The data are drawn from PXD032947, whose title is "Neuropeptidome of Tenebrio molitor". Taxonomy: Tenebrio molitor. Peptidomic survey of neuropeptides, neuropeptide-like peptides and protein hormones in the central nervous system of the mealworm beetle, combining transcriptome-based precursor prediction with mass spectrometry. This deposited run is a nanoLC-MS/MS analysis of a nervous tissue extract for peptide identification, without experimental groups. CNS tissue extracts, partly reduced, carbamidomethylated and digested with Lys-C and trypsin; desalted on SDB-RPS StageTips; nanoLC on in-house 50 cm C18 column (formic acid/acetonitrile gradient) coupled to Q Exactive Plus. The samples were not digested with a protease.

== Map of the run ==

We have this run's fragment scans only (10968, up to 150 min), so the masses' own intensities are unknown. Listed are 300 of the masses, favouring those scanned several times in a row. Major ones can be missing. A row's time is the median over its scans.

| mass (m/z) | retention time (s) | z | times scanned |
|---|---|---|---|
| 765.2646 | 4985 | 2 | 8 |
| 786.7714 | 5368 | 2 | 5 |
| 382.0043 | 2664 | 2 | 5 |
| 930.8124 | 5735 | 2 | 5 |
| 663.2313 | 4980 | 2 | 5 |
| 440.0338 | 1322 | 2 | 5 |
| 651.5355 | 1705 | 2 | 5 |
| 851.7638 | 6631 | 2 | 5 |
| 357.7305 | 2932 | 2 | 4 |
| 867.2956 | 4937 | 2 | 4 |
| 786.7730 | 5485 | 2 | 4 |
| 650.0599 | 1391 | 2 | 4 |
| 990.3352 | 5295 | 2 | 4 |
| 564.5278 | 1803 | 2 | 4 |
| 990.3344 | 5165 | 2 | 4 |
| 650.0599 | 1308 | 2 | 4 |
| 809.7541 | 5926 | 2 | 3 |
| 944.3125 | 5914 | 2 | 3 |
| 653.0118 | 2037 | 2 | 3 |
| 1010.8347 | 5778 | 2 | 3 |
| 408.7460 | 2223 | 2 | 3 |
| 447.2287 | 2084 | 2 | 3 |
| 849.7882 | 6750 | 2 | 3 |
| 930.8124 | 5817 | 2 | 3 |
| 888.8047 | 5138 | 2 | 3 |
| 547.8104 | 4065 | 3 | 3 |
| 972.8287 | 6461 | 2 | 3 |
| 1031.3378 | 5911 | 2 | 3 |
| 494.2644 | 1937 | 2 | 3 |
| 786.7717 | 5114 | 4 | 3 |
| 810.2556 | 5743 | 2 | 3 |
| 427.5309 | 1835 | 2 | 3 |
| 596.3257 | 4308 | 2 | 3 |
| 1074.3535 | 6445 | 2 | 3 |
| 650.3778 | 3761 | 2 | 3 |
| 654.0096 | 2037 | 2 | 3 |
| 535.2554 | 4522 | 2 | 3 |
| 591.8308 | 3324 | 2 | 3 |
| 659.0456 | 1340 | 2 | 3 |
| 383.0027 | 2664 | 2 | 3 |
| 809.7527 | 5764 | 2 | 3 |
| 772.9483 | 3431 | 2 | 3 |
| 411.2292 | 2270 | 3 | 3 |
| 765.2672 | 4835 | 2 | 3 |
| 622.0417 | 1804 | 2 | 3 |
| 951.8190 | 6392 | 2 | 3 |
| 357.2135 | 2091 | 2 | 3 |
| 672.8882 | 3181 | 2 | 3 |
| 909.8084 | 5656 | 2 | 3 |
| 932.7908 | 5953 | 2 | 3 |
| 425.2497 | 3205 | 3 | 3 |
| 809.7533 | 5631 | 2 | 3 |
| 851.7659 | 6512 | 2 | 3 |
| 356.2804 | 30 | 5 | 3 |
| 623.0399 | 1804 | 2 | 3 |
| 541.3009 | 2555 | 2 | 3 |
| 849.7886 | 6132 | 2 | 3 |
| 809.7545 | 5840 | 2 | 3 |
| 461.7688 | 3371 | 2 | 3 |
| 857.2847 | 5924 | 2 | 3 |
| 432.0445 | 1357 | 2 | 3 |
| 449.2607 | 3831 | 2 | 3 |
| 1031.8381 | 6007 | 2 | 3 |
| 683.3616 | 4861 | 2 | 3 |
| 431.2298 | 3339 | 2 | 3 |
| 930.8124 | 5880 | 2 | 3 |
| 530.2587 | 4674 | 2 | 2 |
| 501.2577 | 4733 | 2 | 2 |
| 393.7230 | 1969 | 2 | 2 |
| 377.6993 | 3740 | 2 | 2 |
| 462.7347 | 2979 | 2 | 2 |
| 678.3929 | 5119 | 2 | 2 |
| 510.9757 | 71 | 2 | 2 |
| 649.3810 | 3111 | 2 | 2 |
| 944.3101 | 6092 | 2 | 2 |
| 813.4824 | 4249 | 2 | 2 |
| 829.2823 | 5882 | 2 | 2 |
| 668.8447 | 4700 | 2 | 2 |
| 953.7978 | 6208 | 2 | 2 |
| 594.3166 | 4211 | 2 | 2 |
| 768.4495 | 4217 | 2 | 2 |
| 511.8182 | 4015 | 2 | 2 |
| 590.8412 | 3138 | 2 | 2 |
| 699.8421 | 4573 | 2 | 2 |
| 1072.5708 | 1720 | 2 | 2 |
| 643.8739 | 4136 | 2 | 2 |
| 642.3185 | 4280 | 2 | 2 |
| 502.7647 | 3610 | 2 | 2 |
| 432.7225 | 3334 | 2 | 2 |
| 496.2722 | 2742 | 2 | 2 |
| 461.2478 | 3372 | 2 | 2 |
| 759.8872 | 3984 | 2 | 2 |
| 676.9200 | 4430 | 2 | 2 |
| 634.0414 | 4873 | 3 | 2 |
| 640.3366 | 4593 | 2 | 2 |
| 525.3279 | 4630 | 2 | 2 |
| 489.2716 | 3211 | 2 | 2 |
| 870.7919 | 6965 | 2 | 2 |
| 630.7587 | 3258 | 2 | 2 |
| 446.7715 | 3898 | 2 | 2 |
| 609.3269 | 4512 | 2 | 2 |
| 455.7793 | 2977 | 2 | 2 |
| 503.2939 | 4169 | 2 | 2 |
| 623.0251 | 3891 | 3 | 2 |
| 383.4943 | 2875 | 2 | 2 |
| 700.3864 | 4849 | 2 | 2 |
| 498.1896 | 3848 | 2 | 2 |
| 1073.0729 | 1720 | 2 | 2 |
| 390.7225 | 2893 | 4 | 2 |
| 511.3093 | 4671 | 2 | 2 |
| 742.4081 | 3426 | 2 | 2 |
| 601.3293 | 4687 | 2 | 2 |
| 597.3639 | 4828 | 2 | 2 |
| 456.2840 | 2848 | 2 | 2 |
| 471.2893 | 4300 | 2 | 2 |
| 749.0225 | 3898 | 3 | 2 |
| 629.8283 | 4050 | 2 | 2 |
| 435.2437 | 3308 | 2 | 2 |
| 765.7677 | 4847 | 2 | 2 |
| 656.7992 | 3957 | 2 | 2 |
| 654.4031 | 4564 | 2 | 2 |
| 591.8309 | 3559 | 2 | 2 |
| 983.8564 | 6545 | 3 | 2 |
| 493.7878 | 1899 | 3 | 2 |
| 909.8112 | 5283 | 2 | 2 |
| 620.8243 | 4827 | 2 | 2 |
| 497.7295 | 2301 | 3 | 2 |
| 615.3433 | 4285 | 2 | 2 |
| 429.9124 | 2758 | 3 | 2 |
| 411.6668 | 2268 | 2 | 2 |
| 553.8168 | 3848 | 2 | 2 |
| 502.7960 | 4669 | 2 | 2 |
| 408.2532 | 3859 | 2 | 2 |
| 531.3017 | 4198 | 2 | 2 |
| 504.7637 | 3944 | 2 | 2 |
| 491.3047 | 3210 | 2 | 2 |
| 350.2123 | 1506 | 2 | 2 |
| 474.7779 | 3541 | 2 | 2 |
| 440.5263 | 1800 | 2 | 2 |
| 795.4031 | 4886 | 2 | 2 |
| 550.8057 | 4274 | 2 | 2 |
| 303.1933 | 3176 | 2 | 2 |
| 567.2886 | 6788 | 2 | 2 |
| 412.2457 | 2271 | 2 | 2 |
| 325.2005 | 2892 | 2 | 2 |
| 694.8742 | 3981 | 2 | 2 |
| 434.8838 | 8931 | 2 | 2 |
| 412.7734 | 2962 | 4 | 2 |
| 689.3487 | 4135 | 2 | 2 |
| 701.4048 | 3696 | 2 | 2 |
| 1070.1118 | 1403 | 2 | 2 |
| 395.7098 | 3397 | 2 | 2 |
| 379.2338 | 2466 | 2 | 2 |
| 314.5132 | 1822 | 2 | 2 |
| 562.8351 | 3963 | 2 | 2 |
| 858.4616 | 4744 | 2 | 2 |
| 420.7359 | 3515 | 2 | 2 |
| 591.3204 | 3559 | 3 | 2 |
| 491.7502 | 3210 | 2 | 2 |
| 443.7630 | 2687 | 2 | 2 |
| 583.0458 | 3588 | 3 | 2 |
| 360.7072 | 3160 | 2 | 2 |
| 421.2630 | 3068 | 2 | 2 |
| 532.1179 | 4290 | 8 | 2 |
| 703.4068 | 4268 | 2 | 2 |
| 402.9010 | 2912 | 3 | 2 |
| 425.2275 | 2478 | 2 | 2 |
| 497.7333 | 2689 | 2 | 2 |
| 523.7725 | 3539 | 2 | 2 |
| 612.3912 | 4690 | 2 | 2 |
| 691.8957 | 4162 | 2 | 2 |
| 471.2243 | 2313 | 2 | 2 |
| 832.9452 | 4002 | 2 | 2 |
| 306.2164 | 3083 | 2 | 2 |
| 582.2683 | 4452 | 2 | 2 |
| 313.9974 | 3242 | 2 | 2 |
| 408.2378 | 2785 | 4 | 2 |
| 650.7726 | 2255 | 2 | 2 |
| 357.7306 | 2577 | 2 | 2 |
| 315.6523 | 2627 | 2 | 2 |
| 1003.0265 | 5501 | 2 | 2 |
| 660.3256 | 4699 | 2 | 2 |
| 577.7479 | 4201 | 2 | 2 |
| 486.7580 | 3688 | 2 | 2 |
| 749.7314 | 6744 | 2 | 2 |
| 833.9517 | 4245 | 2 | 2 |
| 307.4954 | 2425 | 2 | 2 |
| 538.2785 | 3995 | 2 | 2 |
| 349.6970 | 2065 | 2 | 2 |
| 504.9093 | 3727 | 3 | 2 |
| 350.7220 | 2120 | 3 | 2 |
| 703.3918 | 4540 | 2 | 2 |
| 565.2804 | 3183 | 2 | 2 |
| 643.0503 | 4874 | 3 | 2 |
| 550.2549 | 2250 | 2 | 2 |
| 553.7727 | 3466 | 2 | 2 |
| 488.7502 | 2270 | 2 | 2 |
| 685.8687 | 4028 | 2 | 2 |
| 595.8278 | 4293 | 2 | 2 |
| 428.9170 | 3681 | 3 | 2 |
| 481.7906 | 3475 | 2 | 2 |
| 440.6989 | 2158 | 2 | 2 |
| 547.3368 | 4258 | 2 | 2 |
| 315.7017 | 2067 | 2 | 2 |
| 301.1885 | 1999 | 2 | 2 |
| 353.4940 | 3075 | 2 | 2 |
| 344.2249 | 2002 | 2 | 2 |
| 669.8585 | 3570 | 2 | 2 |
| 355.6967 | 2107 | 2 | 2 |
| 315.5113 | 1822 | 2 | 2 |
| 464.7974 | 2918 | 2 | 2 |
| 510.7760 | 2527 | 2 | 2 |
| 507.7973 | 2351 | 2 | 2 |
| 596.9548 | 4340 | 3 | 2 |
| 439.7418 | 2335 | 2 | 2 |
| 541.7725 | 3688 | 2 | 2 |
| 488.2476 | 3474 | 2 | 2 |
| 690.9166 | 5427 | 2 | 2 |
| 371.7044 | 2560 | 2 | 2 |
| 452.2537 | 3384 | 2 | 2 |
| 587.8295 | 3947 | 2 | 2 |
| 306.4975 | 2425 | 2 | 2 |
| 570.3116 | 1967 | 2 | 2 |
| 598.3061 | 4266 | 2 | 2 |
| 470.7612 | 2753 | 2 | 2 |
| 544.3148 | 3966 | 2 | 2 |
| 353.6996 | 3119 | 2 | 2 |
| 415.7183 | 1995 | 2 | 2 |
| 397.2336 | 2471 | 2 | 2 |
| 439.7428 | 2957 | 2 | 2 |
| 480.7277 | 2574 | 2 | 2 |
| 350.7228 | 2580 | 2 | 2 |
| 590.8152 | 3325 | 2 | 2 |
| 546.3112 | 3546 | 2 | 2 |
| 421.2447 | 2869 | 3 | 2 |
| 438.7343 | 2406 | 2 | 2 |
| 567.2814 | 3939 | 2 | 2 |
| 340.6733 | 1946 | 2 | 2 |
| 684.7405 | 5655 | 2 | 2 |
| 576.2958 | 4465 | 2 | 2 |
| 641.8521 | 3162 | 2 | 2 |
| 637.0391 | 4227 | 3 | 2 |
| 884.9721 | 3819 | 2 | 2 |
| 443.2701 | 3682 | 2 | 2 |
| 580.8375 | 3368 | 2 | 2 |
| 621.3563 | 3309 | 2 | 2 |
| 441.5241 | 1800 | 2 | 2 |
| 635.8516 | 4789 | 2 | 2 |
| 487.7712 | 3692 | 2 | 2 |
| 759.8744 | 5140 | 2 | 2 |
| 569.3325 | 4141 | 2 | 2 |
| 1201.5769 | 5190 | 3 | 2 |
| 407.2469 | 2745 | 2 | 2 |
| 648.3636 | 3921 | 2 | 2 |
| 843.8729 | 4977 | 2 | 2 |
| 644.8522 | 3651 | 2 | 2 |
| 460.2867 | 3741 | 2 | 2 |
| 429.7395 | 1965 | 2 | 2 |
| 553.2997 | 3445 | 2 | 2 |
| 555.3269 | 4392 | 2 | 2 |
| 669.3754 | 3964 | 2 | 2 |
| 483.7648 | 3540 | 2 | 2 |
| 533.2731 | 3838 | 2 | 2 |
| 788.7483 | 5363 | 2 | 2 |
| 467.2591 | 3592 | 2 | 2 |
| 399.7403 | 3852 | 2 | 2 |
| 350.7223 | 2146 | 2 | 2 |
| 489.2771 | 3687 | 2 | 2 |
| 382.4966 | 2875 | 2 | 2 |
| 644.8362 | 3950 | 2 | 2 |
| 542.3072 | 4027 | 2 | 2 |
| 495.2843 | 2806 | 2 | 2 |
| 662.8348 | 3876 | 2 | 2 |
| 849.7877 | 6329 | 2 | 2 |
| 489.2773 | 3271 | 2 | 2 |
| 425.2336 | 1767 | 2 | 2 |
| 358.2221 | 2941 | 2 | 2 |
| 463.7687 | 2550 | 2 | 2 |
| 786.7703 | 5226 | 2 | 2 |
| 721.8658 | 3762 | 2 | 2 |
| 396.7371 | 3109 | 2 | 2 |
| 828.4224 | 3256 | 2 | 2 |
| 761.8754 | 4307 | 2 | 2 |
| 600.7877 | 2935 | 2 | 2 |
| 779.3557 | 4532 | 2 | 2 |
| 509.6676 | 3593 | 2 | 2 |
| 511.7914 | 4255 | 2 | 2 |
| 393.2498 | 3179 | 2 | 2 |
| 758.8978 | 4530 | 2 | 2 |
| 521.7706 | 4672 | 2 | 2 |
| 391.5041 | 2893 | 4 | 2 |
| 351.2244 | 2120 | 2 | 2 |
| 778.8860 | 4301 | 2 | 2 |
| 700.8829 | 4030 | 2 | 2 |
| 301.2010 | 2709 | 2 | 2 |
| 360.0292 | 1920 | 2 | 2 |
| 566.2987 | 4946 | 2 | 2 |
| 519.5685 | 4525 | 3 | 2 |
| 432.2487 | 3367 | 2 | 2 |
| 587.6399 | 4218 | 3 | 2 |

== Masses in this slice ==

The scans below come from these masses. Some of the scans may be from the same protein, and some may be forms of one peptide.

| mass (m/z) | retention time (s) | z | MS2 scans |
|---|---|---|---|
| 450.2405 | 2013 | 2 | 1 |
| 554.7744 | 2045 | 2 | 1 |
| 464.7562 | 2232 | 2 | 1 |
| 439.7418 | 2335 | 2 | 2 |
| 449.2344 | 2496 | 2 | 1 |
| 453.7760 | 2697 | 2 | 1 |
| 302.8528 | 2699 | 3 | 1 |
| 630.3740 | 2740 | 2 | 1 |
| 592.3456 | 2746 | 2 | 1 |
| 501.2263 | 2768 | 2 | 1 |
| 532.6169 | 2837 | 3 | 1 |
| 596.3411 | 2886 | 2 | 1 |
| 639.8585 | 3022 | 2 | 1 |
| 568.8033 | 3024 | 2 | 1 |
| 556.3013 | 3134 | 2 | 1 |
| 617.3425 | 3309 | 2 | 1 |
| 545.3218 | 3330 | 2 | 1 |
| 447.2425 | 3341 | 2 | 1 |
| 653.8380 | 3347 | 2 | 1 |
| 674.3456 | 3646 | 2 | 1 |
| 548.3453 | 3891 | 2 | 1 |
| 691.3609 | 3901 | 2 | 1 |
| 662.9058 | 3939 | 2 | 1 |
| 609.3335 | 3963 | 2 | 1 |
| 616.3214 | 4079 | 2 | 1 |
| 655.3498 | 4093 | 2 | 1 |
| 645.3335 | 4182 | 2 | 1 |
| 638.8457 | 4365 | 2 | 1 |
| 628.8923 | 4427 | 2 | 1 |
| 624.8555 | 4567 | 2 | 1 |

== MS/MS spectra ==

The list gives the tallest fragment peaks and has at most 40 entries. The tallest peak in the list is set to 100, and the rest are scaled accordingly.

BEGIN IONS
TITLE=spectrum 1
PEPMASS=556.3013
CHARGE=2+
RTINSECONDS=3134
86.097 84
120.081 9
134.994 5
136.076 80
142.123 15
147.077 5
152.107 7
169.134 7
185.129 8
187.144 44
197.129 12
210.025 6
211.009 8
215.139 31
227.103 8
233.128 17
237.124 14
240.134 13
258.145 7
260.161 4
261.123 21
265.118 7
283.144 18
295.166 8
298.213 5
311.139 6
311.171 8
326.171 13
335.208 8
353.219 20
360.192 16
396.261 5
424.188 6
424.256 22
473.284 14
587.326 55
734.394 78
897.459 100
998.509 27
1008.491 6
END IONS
Peptide: LTYFNGRGLA
Probability correct: 0.99
From: glutathione transferase (GEV33_008685, A0A8J6HH94)
Peak assignments:
mz,ion
86.10,imm. L/I
120.08,imm. F
136.08,imm. Y
185.13,y2-18
187.14,a2
197.13,b2-18
215.14,b2
237.12,int TY-28
260.16,y3
265.12,int TY
283.14,int YF-28
311.14,int YF
360.19,b3-18
473.28,y5
587.33,y6
734.39,y7
897.46,y8
998.51,y9

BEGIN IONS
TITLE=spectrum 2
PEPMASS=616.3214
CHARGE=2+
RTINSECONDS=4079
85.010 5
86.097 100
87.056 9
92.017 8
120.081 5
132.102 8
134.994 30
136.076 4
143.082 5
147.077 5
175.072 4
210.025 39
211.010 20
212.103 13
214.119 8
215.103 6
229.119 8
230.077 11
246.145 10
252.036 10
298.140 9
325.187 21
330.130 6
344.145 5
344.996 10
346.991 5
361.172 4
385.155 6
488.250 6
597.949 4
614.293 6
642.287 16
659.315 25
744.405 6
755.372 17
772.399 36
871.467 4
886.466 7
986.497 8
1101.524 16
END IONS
Peptide: PNLYGNIVDNL
Probability correct: 0.99
From: Isocitrate dehydrogenase [NAD] subunit, mitochondrial (GEV33_007914, A0A8J6HIG0)
Peak assignments:
mz,ion
86.10,imm. L/I
87.06,imm. N
132.10,y1
136.08,imm. Y
212.10,b2
215.10,int VD
229.12,y2-17
230.08,int DN
246.15,y2
325.19,b3
344.15,y3-17
361.17,y3
488.25,b4
642.29,b6-17
659.32,b6
744.41,a7
755.37,b7-17
772.40,b7
871.47,b8
986.50,b9

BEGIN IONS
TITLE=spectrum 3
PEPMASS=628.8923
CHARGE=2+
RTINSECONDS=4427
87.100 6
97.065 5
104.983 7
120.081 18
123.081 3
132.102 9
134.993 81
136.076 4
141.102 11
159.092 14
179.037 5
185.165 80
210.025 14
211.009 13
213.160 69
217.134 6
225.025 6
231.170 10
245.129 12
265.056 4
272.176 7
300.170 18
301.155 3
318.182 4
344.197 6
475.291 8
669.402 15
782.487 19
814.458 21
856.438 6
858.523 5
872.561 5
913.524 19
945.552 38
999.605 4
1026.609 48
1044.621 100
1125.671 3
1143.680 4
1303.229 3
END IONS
Peptide: IVVSNRLPFVL
Probability correct: 0.99
From: Uncharacterized protein (GEV33_007187, A0A8J6LBC1)
Peak assignments:
mz,ion
120.08,imm. F
132.10,y1
185.17,a2
213.16,b2
217.13,int PF-28
231.17,y2
245.13,int PF
344.20,int PFV
475.29,y4
669.40,b6
782.49,b7
858.52,y7
945.55,y8
1026.61,b9
1044.62,y9
1125.67,b10
1143.68,y10

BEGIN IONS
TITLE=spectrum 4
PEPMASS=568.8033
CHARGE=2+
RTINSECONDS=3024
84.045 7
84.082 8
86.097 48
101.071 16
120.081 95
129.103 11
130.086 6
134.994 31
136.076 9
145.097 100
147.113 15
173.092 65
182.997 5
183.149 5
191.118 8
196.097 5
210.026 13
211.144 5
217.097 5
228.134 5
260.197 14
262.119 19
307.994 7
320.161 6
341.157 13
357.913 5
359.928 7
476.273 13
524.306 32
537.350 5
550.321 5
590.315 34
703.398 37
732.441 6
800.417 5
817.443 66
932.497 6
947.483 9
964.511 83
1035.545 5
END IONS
Peptide: TAFNLNSEIK
Probability correct: 0.99
From: Apolipophorin (GEV33_014302, A0A8J6LD42)
Peak assignments:
mz,ion
84.05,imm. E-18
84.08,imm. K-17
86.10,imm. L/I
120.08,imm. F
129.10,y1-18
130.09,y1-17
145.10,a2
147.11,y1
173.09,b2
228.13,int NL
260.20,y2
262.12,int FN
320.16,b3
476.27,y4
590.32,y5
703.40,y6
800.42,y7-17
817.44,y7
947.48,y8-17
964.51,y8
1035.55,y9

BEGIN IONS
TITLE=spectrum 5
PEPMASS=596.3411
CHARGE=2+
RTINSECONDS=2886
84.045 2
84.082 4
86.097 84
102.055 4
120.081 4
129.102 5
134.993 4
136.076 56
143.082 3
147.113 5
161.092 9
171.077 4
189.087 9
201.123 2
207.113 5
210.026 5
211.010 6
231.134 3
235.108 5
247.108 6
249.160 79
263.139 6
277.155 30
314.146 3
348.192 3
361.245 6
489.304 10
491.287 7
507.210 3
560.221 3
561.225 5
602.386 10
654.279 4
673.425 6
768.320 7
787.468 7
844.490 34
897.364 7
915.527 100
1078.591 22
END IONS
Peptide: IYAGNAIQTLK
Probability correct: 0.99
From: Uncharacterized protein (GEV33_002357, A0A8J6LIT0)
Peak assignments:
mz,ion
84.05,imm. Q-17
84.08,imm. K-17
86.10,imm. L/I
129.10,y1-18
136.08,imm. Y
147.11,y1
207.11,int YA-28
235.11,int YA
249.16,a2
277.16,b2
314.15,int AGNA
348.19,b3
361.25,y3
489.30,y4
602.39,y5
673.43,y6
787.47,y7
844.49,y8
915.53,y9
1078.59,y10

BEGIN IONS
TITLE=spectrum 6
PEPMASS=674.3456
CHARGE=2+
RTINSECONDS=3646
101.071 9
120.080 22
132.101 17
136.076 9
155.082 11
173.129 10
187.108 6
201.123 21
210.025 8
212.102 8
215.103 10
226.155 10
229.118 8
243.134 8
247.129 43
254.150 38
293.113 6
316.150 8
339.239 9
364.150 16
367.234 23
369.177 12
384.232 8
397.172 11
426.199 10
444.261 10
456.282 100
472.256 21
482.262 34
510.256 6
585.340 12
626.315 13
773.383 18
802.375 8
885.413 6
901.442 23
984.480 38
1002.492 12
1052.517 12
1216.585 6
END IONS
Peptide: VPAQETFQTVDL
Probability correct: 0.99
From: Calponin-homology (CH) domain-containing protein (GEV33_003237, A0A8J6HRK7)
Peak assignments:
mz,ion
101.07,imm. Q
120.08,imm. F
132.10,y1
229.12,y2-18
247.13,y2
316.15,int TVD
426.20,int PAQE
626.32,b6
773.38,b7
901.44,b8
984.48,b9-18
1002.49,b9
1216.59,b11

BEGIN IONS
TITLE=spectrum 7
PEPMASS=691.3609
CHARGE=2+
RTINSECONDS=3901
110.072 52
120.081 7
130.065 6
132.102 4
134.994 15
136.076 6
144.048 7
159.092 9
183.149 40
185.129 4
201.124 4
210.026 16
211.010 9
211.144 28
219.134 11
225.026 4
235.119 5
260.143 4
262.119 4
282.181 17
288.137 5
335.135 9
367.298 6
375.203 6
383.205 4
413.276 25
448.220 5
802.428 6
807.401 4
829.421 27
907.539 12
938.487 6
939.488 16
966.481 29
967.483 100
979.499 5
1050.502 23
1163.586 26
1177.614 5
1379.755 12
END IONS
Peptide: SPHTGIVDWGLVT
Probability correct: 0.65
From: L-2-hydroxyglutarate dehydrogenase, mitochondrial (GEV33_006796, A0A8J6HBY4), if the peptide is right
Peak assignments:
mz,ion
110.07,imm. H
159.09,imm. W
201.12,y2-18
219.13,y2
807.40,b8
1050.50,b10
1163.59,b11

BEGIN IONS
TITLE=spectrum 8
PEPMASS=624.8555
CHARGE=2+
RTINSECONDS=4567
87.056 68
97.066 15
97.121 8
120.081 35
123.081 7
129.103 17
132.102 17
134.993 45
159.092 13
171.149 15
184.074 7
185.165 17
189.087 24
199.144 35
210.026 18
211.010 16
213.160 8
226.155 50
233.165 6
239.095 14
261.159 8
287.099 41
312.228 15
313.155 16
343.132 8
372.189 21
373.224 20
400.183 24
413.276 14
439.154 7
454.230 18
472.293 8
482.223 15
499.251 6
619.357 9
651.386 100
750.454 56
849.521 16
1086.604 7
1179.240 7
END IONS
Peptide: GDNLVVPKFFL
Probability correct: 0.99
From: Apolipophorin (GEV33_014302, A0A8J6LD42)
Peak assignments:
mz,ion
87.06,imm. N
120.08,imm. F
132.10,y1
261.16,y2-18
287.10,b3
312.23,int LVV
372.19,a4
373.22,int PKF
400.18,b4
472.29,int VPKF
482.22,b5-17
499.25,b5
651.39,y5
750.45,y6
849.52,y7

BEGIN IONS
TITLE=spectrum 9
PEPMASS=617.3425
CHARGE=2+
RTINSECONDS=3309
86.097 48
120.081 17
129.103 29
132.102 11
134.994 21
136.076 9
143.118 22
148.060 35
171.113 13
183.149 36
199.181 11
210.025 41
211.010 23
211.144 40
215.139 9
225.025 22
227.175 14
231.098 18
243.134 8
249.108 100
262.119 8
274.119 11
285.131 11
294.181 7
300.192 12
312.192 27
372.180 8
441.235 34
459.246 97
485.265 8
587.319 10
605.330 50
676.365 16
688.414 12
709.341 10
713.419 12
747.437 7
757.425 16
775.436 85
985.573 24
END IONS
Peptide: AVKETFVPLTE
Probability correct: 0.99
From: Multifunctional fusion protein (GEV33_012093, A0A8J6L9A6)
Peak assignments:
mz,ion
86.10,imm. L/I
120.08,imm. F
143.12,a2
148.06,y1
171.11,b2
183.15,int PL-28
211.14,int PL
215.14,int LT
231.10,y2-18
249.11,y2
294.18,int PLT-18
312.19,int PLT
441.24,y4-18
459.25,y4
676.37,b6
747.44,a7
757.43,b7-18
775.44,b7
985.57,b9

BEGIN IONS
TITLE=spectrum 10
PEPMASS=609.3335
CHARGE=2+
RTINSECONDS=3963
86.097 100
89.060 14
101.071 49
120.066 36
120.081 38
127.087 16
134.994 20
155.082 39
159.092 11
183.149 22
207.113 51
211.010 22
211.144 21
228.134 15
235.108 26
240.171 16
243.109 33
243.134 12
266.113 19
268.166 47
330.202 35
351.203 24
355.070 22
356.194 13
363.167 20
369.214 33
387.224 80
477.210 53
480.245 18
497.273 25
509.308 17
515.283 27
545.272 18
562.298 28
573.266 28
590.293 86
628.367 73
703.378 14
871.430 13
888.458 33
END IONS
Peptide: SFQNIIQGPLT
Probability correct: 0.99
From: Nicotinate phosphoribosyltransferase (GEV33_000155, A0A8J6HXN1)
Peak assignments:
mz,ion
86.10,imm. L/I
101.07,imm. Q
120.07,y1
120.08,imm. F
127.09,int GP-28
155.08,int GP
183.15,int PL-28
207.11,a2
211.14,int PL
228.13,int NI
235.11,b2
243.11,int QN
268.17,int GPL
330.20,y3
356.19,int QNI
363.17,b3
369.21,y4-18
387.22,y4
477.21,b4
497.27,y5-18
515.28,y5
562.30,a5
573.27,b5-17
590.29,b5
628.37,y6
703.38,b6
871.43,b8-17
888.46,b8

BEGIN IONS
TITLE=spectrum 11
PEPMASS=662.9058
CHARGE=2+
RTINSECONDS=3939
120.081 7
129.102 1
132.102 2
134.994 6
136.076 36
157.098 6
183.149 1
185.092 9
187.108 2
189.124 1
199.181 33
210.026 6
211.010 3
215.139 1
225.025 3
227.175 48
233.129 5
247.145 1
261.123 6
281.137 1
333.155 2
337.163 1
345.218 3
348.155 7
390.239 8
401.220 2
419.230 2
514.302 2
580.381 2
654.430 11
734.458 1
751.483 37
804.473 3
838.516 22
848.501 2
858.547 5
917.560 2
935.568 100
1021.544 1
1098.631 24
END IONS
Peptide: LIYPSPPVRAVL
Probability correct: 0.99
From: Glutathione transferase (GEV33_002666, A0A8J6HSW0)
Peak assignments:
mz,ion
132.10,y1
136.08,imm. Y
157.10,int PS-28
185.09,int PS
199.18,a2
227.18,b2
233.13,int YP-28
261.12,int YP
348.16,int YPS
390.24,b3
654.43,y6
734.46,y7-17
751.48,y7
838.52,y8
917.56,y9-18
935.57,y9
1098.63,y10

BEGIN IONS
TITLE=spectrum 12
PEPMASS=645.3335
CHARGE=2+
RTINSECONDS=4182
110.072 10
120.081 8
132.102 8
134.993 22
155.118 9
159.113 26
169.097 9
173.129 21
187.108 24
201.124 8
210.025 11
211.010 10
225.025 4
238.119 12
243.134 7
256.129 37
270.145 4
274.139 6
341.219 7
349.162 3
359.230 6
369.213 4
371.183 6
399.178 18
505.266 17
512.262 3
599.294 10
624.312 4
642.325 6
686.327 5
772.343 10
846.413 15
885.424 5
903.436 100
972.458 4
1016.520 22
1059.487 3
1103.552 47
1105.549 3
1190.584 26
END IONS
Peptide: VSSIGGFHPFEL
Probability correct: 0.99
From: 18S rRNA aminocarboxypropyltransferase (GEV33_004749, A0A8J6HMN9)
Peak assignments:
mz,ion
110.07,imm. H
120.08,imm. F
132.10,y1
159.11,a2
169.10,b2-18
173.13,int SI-28
187.11,b2
201.12,int SI
243.13,y2-18
256.13,b3-18
274.14,b3
369.21,b4-18
399.18,int GGFH
505.27,y4
624.31,y5-18
642.33,y5
846.41,y7
885.42,y8-18
903.44,y8
1016.52,y9
1103.55,y10
1190.58,y11

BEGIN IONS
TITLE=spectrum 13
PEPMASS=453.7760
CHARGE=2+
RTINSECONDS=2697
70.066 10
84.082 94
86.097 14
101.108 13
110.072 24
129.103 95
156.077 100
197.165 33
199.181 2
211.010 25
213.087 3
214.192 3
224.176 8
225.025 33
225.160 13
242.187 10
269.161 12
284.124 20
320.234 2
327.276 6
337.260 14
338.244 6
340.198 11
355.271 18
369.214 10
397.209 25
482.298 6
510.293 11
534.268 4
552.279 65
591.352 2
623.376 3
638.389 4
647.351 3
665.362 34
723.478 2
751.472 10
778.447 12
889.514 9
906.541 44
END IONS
Peptide: KLLPDALH
Probability correct: 0.99
From: Chemosensory protein CSP9 mRNA (GEV33_003106, A0A0C5DMM7)
Peak assignments:
mz,ion
70.07,imm. P
84.08,imm. K-17
86.10,imm. L/I
101.11,a1
110.07,imm. H
156.08,y1
213.09,int PD
214.19,a2
224.18,b2-18
225.16,b2-17
242.19,b2
269.16,y2
284.12,int PDA
327.28,a3
337.26,b3-18
338.24,b3-17
340.20,y3
355.27,b3
397.21,int LPDA
534.27,y5-18
552.28,y5
638.39,b6
647.35,y6-18
665.36,y6
723.48,a7
751.47,b7
778.45,y7
906.54,prec

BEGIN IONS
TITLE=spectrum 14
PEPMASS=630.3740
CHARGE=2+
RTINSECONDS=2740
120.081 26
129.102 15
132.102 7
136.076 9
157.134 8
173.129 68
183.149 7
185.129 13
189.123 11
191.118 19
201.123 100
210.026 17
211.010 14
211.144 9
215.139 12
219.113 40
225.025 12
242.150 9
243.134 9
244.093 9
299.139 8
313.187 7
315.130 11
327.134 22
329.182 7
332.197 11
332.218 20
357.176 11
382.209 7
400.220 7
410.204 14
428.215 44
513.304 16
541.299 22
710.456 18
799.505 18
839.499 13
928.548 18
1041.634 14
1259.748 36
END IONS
Peptide: FAIEGSKKPIVA
Probability correct: 0.90
From: Kinesin-like protein (GEV33_010467, A0A8J6HDR0)
Peak assignments:
mz,ion
120.08,imm. F
189.12,y2
191.12,a2
219.11,b2
332.20,b3
799.51,y8
928.55,y9
1041.63,y10

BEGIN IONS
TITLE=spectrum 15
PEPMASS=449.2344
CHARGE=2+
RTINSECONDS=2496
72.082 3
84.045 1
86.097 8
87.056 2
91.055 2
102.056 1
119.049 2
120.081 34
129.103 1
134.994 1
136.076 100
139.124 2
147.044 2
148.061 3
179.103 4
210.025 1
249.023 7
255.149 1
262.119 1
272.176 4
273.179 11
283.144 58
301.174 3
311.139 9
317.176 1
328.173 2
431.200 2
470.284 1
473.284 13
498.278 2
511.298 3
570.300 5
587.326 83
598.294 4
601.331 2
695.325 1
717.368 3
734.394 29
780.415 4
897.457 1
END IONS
Against scan 1, the neutral mass is about 214.13 Da lighter. The peaks in common include that scan's y5, y6 and y7.
Peptide: YFNGRGLA
Probability correct: 0.99
From: glutathione transferase (GEV33_008685, A0A8J6HH94)
Peak assignments:
mz,ion
86.10,imm. L/I
87.06,imm. N
120.08,imm. F
136.08,imm. Y
262.12,int FN
283.14,a2
311.14,b2
328.17,int NGR
473.28,y5
570.30,y6-17
587.33,y6
695.33,b6
717.37,y7-17
734.39,y7
897.46,prec

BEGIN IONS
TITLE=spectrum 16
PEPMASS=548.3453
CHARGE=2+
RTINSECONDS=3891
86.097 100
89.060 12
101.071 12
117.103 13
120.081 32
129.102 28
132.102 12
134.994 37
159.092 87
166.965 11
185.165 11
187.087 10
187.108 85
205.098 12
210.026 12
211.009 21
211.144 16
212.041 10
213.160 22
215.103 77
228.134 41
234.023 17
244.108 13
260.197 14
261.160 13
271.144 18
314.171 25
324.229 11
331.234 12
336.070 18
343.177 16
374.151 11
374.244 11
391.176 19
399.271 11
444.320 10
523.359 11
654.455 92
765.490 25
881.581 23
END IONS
Peptide: DVVQPIIAKL
Probability correct: 0.99
From: Heat shock protein 70 (GEV33_013191, A0A8J6H8C6)
Peak assignments:
mz,ion
86.10,imm. L/I
101.07,imm. Q
132.10,y1
187.11,a2
211.14,int PI
215.10,b2
228.13,int VQ
260.20,y2
314.17,b3
324.23,int PII
331.23,y3
444.32,y4
523.36,int PIIAK
654.46,y6
765.49,y7-17
881.58,y8

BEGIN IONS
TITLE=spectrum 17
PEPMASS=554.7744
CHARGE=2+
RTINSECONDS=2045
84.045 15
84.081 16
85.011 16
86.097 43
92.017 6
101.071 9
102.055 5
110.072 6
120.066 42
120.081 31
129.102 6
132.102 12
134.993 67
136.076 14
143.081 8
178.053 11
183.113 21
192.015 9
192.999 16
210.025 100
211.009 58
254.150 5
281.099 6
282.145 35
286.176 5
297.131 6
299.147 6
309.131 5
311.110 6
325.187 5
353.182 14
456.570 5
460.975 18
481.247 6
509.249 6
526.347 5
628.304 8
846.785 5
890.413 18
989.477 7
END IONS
Peptide: [-17.0265]-QVAAQTGHNVT
Probability correct: 0.85
From: 3-hydroxyacyl-CoA dehydrogenase (GEV33_005466, A0A8J6LDV3)
Peak assignments:
mz,ion
84.05,a1
101.07,imm. Q
102.06,y1-18
110.07,imm. H
120.07,y1
183.11,a2
254.15,a3
282.15,b3
309.13,int GHN
325.19,a4
353.18,b4
509.25,y5-18
628.30,y6
890.41,b9
989.48,b10

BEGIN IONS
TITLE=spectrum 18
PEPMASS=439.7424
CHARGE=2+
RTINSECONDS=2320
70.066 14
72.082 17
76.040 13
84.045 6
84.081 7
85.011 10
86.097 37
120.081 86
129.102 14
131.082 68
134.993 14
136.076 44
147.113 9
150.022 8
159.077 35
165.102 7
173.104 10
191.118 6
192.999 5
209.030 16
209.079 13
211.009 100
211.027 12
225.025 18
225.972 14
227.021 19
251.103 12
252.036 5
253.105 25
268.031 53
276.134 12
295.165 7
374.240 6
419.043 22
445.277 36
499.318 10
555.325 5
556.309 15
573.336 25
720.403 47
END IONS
Peptide: SAFQANLK
Probability correct: 0.98
From: Apolipophorin (GEV33_014302, A0A8J6LD42)
Peak assignments:
mz,ion
84.05,imm. Q-17
84.08,imm. K-17
86.10,imm. L/I
120.08,imm. F
129.10,y1-18
131.08,a2
147.11,y1
159.08,b2
276.13,int FQ
374.24,y3
445.28,y4
556.31,y5-17
573.34,y5
720.40,y6

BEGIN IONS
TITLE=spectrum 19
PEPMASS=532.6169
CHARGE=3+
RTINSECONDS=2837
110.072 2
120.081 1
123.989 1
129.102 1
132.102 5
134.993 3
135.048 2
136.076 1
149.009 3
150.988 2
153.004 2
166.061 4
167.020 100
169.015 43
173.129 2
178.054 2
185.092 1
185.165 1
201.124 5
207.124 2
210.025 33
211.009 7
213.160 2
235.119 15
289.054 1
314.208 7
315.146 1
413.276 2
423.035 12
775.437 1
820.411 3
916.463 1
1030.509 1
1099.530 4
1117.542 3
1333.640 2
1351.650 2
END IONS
Peptide: PHPVNSPHANVNSIL
Probability correct: 0.60
From: Apolipophorin (GEV33_014302, A0A8J6LD42), if the peptide is right
Peak assignments:
mz,ion
110.07,imm. H
132.10,y1
207.12,a2
235.12,b2
314.21,y3-18
1333.64,b13-18
1351.65,b13

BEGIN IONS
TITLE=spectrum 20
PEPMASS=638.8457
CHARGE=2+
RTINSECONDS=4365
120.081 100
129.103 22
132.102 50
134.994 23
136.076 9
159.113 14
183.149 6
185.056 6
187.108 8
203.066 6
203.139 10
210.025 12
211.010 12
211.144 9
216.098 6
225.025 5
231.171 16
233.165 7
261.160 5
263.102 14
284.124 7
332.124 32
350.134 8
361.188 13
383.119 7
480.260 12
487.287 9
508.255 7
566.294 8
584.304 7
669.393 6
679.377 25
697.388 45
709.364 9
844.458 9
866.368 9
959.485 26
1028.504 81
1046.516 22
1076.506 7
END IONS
Peptide: [-17.0265]-QVKSGTIFDSVL
Probability correct: 0.99
From: Vesicle-fusing ATPase (GEV33_010984, A0A8J6HBT9)
Peak assignments:
mz,ion
120.08,imm. F
132.10,y1
159.11,int SV-28
185.06,int DS-18
187.11,int SV
203.07,int DS
231.17,y2
233.17,int IF-28
261.16,int IF
263.10,int FD
332.12,int FDS-18
350.13,int FDS
566.29,b6-18
584.30,b6
669.39,a7
679.38,b7-18
697.39,b7
844.46,b8
959.49,b9
1028.50,b10-18
1046.52,b10

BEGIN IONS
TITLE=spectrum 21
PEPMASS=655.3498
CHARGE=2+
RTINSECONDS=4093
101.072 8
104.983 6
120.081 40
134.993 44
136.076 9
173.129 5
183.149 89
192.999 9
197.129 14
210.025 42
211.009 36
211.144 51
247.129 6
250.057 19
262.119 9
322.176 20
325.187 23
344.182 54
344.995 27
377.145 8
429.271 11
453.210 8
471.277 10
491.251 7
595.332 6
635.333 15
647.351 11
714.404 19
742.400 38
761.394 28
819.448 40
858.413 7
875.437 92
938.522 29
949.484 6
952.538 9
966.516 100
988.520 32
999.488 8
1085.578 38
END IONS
Peptide: [-17.0265]-QIPLNNRFPID
Probability correct: 0.99
From: Apolipophorin (GEV33_014302, A0A8J6LD42)
Peak assignments:
mz,ion
101.07,imm. Q
120.08,imm. F
183.15,int IP-28
197.13,a2
211.14,int IP
247.13,y2
322.18,b3
325.19,int PLN
344.18,y3
491.25,y4
595.33,int PLNNR
647.35,y5
742.40,int PLNNRF
761.39,y6
819.45,b7
858.41,y7-17
875.44,y7
938.52,a8
949.48,b8-17
966.52,b8
988.52,y8
1085.58,y9

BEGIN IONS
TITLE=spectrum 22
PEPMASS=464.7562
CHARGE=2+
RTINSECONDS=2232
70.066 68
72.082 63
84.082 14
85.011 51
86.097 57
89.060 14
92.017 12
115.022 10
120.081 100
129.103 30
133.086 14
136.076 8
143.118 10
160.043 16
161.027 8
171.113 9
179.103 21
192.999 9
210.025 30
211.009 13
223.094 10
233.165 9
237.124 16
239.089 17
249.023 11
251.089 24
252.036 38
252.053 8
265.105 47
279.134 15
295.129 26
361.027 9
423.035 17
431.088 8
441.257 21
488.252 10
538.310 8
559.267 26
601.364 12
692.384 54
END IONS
Peptide: VARNPPGFA
Probability correct: 0.98
From: RRM domain-containing protein (GEV33_009451, A0A8J6L893)
Peak assignments:
mz,ion
70.07,imm. P
72.08,imm. V
120.08,imm. F
143.12,a2
171.11,b2
237.12,y2
441.26,b4
488.25,y5
538.31,b5
692.38,b7

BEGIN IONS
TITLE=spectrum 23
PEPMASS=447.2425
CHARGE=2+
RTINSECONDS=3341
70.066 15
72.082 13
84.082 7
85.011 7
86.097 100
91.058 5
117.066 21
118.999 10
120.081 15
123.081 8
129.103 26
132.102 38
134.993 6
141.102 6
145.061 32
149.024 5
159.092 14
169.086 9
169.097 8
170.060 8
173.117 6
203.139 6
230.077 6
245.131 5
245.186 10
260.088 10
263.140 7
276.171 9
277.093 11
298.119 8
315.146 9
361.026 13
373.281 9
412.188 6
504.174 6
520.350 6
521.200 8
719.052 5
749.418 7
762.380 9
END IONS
Peptide: SGDNFKLL
Probability correct: 0.99
From: Uncharacterized protein (GEV33_002357, A0A8J6LIT0)
Peak assignments:
mz,ion
84.08,imm. K-17
86.10,imm. L/I
117.07,a2
120.08,imm. F
132.10,y1
145.06,b2
230.08,int DN
245.19,y2
260.09,b3
276.17,int FK
373.28,y3
504.17,b5-17
520.35,y4
521.20,b5
749.42,y6
762.38,b7

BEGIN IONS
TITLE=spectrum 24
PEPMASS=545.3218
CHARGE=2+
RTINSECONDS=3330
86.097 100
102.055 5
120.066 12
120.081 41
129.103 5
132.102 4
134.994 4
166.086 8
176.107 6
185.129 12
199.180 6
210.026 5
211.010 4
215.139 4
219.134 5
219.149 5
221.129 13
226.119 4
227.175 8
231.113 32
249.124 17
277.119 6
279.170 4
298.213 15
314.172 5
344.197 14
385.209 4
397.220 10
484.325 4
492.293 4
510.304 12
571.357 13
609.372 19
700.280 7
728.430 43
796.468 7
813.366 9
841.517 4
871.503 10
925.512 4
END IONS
Peptide: FTLPNGKIVT
Probability correct: 0.90
From: Apolipophorin (GEV33_014302, A0A8J6LD42)
Peak assignments:
mz,ion
86.10,imm. L/I
102.06,y1-18
120.07,y1
120.08,imm. F
215.14,int TL
219.13,y2
221.13,a2
231.11,b2-18
249.12,b2
344.20,b3-18
397.22,int PNGK
510.30,int PNGKI
609.37,int PNGKIV
728.43,y7
841.52,y8
871.50,b8

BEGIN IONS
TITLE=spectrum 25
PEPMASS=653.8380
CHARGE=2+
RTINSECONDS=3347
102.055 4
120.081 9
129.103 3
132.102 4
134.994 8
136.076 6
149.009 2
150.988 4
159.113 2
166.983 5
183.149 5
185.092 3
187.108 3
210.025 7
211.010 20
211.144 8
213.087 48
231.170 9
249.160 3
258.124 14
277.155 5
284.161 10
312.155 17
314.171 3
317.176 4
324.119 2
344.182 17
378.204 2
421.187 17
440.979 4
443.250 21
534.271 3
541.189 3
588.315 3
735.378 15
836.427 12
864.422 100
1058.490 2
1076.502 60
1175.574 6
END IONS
Peptide: SVRGTSFEPDVL
Probability correct: 0.99
From: Uncharacterized protein (GEV33_002357, A0A8J6LIT0)
Peak assignments:
mz,ion
102.06,imm. E
120.08,imm. F
132.10,y1
159.11,a2
185.09,int PD-28
187.11,b2
213.09,int PD
231.17,y2
312.16,int PDV
443.25,y4
588.32,b6
735.38,b7
836.43,a8
864.42,b8
1058.49,b10-18
1076.50,b10
1175.57,b11

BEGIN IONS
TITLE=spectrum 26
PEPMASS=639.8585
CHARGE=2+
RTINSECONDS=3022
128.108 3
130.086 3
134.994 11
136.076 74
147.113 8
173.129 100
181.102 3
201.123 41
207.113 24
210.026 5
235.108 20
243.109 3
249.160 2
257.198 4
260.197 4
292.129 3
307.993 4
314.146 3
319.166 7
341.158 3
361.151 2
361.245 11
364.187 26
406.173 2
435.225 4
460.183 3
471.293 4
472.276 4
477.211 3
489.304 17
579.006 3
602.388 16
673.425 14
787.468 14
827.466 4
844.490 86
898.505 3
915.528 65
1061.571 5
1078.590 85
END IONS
Relative to scan 5, this peptide measures about 87.03 Da heavier. Recurring here: scan 5's y3, y4, y5, y6, y7, y8, y9 and y10. Moved by the same mass: scan 5's b2 to 364.19 (b3 here), b3 to 435.23 (b4 here).
Peptide: SIYAGNAIQTLK
Probability correct: 0.99
From: Uncharacterized protein (GEV33_002357, A0A8J6LIT0)
Peak assignments:
mz,ion
130.09,y1-17
136.08,imm. Y
147.11,y1
173.13,a2
201.12,b2
207.11,int YA-28
235.11,int YA
243.11,int AGN
260.20,y2
292.13,int YAG
314.15,int AGNA
361.25,y3
364.19,b3
406.17,int YAGN
435.23,b4
471.29,y4-18
472.28,y4-17
489.30,y4
602.39,y5
673.43,y6
787.47,y7
827.47,y8-17
844.49,y8
898.51,y9-17
915.53,y9
1061.57,y10-17
1078.59,y10

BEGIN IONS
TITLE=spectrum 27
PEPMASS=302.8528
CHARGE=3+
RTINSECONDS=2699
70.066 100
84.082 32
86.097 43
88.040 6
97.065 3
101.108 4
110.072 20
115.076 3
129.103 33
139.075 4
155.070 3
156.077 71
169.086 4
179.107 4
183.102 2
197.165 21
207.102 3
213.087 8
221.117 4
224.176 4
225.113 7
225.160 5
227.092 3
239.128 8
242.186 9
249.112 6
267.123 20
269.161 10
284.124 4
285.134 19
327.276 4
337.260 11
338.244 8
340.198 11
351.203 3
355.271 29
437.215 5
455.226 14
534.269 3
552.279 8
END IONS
Same neutral mass as scan 13, at another charge and at about the same time. Recurring here: scan 13's b2, b3, y1, y2, y3 and y5.
Peptide: KLLPDALH
Probability correct: 0.99
From: Chemosensory protein CSP9 mRNA (GEV33_003106, A0A0C5DMM7)
Peak assignments:
mz,ion
70.07,imm. P
84.08,imm. K-17
86.10,imm. L/I
88.04,imm. D
101.11,a1
110.07,imm. H
156.08,y1
213.09,int PD
224.18,b2-18
225.16,b2-17
242.19,b2
269.16,y2
284.12,int PDA
327.28,a3
337.26,b3-18
338.24,b3-17
340.20,y3
355.27,b3
437.22,y4-18
455.23,y4
534.27,y5-18
552.28,y5

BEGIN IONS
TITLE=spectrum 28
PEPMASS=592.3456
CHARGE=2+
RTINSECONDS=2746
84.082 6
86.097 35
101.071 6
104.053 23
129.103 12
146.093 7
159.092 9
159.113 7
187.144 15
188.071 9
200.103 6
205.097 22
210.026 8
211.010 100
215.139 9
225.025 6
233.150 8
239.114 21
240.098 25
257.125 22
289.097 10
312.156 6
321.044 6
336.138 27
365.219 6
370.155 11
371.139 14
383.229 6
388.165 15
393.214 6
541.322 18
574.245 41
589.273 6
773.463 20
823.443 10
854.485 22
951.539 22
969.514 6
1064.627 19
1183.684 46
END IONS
Peptide: [-17.0265]-QLSVGQRAKLT
Probability correct: 0.99
From: peptidylprolyl isomerase (GEV33_013567, A0A8J6H6X2)
Peak assignments:
mz,ion
84.08,imm. K-17
86.10,imm. L/I
101.07,imm. Q
215.14,y2-18
233.15,y2
312.16,b3
393.21,b4-18
773.46,y7
823.44,b8
951.54,b9
1064.63,b10
1183.68,prec

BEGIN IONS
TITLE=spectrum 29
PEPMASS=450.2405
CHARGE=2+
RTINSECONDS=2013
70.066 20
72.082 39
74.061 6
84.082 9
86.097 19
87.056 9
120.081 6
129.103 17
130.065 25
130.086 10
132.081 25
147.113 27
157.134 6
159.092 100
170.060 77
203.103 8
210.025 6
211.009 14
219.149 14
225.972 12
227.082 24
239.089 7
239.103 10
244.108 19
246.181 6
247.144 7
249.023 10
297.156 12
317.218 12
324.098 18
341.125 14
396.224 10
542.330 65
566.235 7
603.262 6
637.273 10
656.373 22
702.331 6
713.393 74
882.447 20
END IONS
Peptide: WGNPQAVK
Probability correct: 0.99
From: Multifunctional fusion protein (GEV33_012093, A0A8J6L9A6)
Peak assignments:
mz,ion
70.07,imm. P
72.08,imm. V
84.08,imm. K-17
87.06,imm. N
129.10,y1-18
130.09,y1-17
147.11,y1
159.09,imm. W
244.11,b2
246.18,y2
297.16,int PQA
317.22,y3
341.13,b3-17
396.22,int PQAV
542.33,y5
566.24,b5-17
637.27,b6-17
656.37,y6
713.39,y7

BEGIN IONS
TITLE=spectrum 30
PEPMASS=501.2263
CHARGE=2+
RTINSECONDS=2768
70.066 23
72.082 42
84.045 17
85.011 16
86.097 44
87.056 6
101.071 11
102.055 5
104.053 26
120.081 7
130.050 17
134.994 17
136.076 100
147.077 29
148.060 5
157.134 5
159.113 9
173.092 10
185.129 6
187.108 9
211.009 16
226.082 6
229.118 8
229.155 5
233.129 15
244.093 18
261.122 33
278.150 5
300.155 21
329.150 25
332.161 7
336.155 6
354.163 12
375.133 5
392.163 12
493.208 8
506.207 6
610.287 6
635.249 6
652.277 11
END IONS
Peptide: VSYPYMNQ
Probability correct: 0.99
From: Multifunctional fusion protein (GEV33_012093, A0A8J6L9A6)
Peak assignments:
mz,ion
70.07,imm. P
72.08,imm. V
84.05,imm. Q-17
87.06,imm. N
101.07,imm. Q
104.05,imm. M
130.05,y1-17
136.08,imm. Y
147.08,y1
159.11,a2
187.11,b2
244.09,y2-17
261.12,y2
332.16,b3-18
375.13,y3-17
392.16,y3
506.21,int PYMN
610.29,b5
635.25,y5-17
652.28,y5

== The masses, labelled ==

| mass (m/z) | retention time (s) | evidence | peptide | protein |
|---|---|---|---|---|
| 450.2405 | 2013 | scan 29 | WGNPQAVK | Multifunctional fusion protein (A0A8J6L9A6) |
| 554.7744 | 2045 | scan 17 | [-17.0265]-QVAAQTGHNVT | 3-hydroxyacyl-CoA dehydrogenase (A0A8J6LDV3) |
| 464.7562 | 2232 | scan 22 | VARNPPGFA | RRM domain-containing protein (A0A8J6L893) |
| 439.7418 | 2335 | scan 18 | SAFQANLK | Apolipophorin (A0A8J6LD42) |
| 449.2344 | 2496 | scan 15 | YFNGRGLA | glutathione transferase (A0A8J6HH94) |
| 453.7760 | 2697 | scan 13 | KLLPDALH | Chemosensory protein CSP9 mRNA (A0A0C5DMM7) |
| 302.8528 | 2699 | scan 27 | KLLPDALH | Chemosensory protein CSP9 mRNA (A0A0C5DMM7) |
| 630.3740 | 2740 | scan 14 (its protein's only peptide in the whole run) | FAIEGSKKPIVA | Kinesin-like protein (A0A8J6HDR0) (rests on one peptide) |
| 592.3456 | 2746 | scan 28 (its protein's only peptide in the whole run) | [-17.0265]-QLSVGQRAKLT | peptidylprolyl isomerase (A0A8J6H6X2) (rests on one peptide) |
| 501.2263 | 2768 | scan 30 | VSYPYMNQ | Multifunctional fusion protein (A0A8J6L9A6) |
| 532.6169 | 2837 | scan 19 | PHPVNSPHANVNSIL (uncertain) | Apolipophorin (A0A8J6LD42), if the peptide is right |
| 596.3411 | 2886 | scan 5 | IYAGNAIQTLK | Uncharacterized protein (A0A8J6LIT0) |
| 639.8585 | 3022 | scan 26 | SIYAGNAIQTLK | Uncharacterized protein (A0A8J6LIT0) |
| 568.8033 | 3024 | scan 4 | TAFNLNSEIK | Apolipophorin (A0A8J6LD42) |
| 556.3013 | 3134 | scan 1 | LTYFNGRGLA | glutathione transferase (A0A8J6HH94) |
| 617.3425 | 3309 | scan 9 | AVKETFVPLTE | Multifunctional fusion protein (A0A8J6L9A6) |
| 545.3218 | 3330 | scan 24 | FTLPNGKIVT | Apolipophorin (A0A8J6LD42) |
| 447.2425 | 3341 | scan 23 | SGDNFKLL | Uncharacterized protein (A0A8J6LIT0) |
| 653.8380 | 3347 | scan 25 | SVRGTSFEPDVL | Uncharacterized protein (A0A8J6LIT0) |
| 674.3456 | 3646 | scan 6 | VPAQETFQTVDL | Calponin-homology (CH) domain-containing protein (A0A8J6HRK7) |
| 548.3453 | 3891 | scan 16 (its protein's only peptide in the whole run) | DVVQPIIAKL | Heat shock protein 70 (A0A8J6H8C6) (rests on one peptide) |
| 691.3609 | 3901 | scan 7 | SPHTGIVDWGLVT (uncertain) | L-2-hydroxyglutarate dehydrogenase, mitochondrial (A0A8J6HBY4), if the peptide is right |
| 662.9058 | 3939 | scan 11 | LIYPSPPVRAVL | Glutathione transferase (A0A8J6HSW0) |
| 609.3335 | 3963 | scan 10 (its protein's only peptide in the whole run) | SFQNIIQGPLT | Nicotinate phosphoribosyltransferase (A0A8J6HXN1) (rests on one peptide) |
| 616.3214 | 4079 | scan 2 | PNLYGNIVDNL | Isocitrate dehydrogenase [NAD] subunit, mitochondrial (A0A8J6HIG0) |
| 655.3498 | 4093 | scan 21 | [-17.0265]-QIPLNNRFPID | Apolipophorin (A0A8J6LD42) |
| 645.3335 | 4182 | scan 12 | VSSIGGFHPFEL | 18S rRNA aminocarboxypropyltransferase (A0A8J6HMN9) |
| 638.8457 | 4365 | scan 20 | [-17.0265]-QVKSGTIFDSVL | Vesicle-fusing ATPase (A0A8J6HBT9) |
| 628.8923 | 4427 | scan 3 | IVVSNRLPFVL | Uncharacterized protein (A0A8J6LBC1) |
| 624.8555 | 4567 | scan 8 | GDNLVVPKFFL | Apolipophorin (A0A8J6LD42) |

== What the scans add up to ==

- Scans 1 and 15: 2 peptides of glutathione transferase (GEV33_008685, A0A8J6HH94). These scans cover residues 7-16 of its 256 residues.
- Scans 4, 8, 18, 21 and 24: 5 peptides of Apolipophorin (GEV33_014302, A0A8J6LD42). These scans cover residues 144-151, 199-208, 594-604, 2765-2775 and 2930-2939 of its 3355 residues. Scan 19 may belong here too.
- Scans 5, 23, 25 and 26: 4 peptides of Uncharacterized protein (GEV33_002357, A0A8J6LIT0). These scans cover residues 2265-2276, 2285-2296 and 2346-2353 of its 2450 residues.
- Scans 9, 29 and 30: 3 peptides of Multifunctional fusion protein (GEV33_012093, A0A8J6L9A6). These scans cover residues 521-544 of its 544 residues.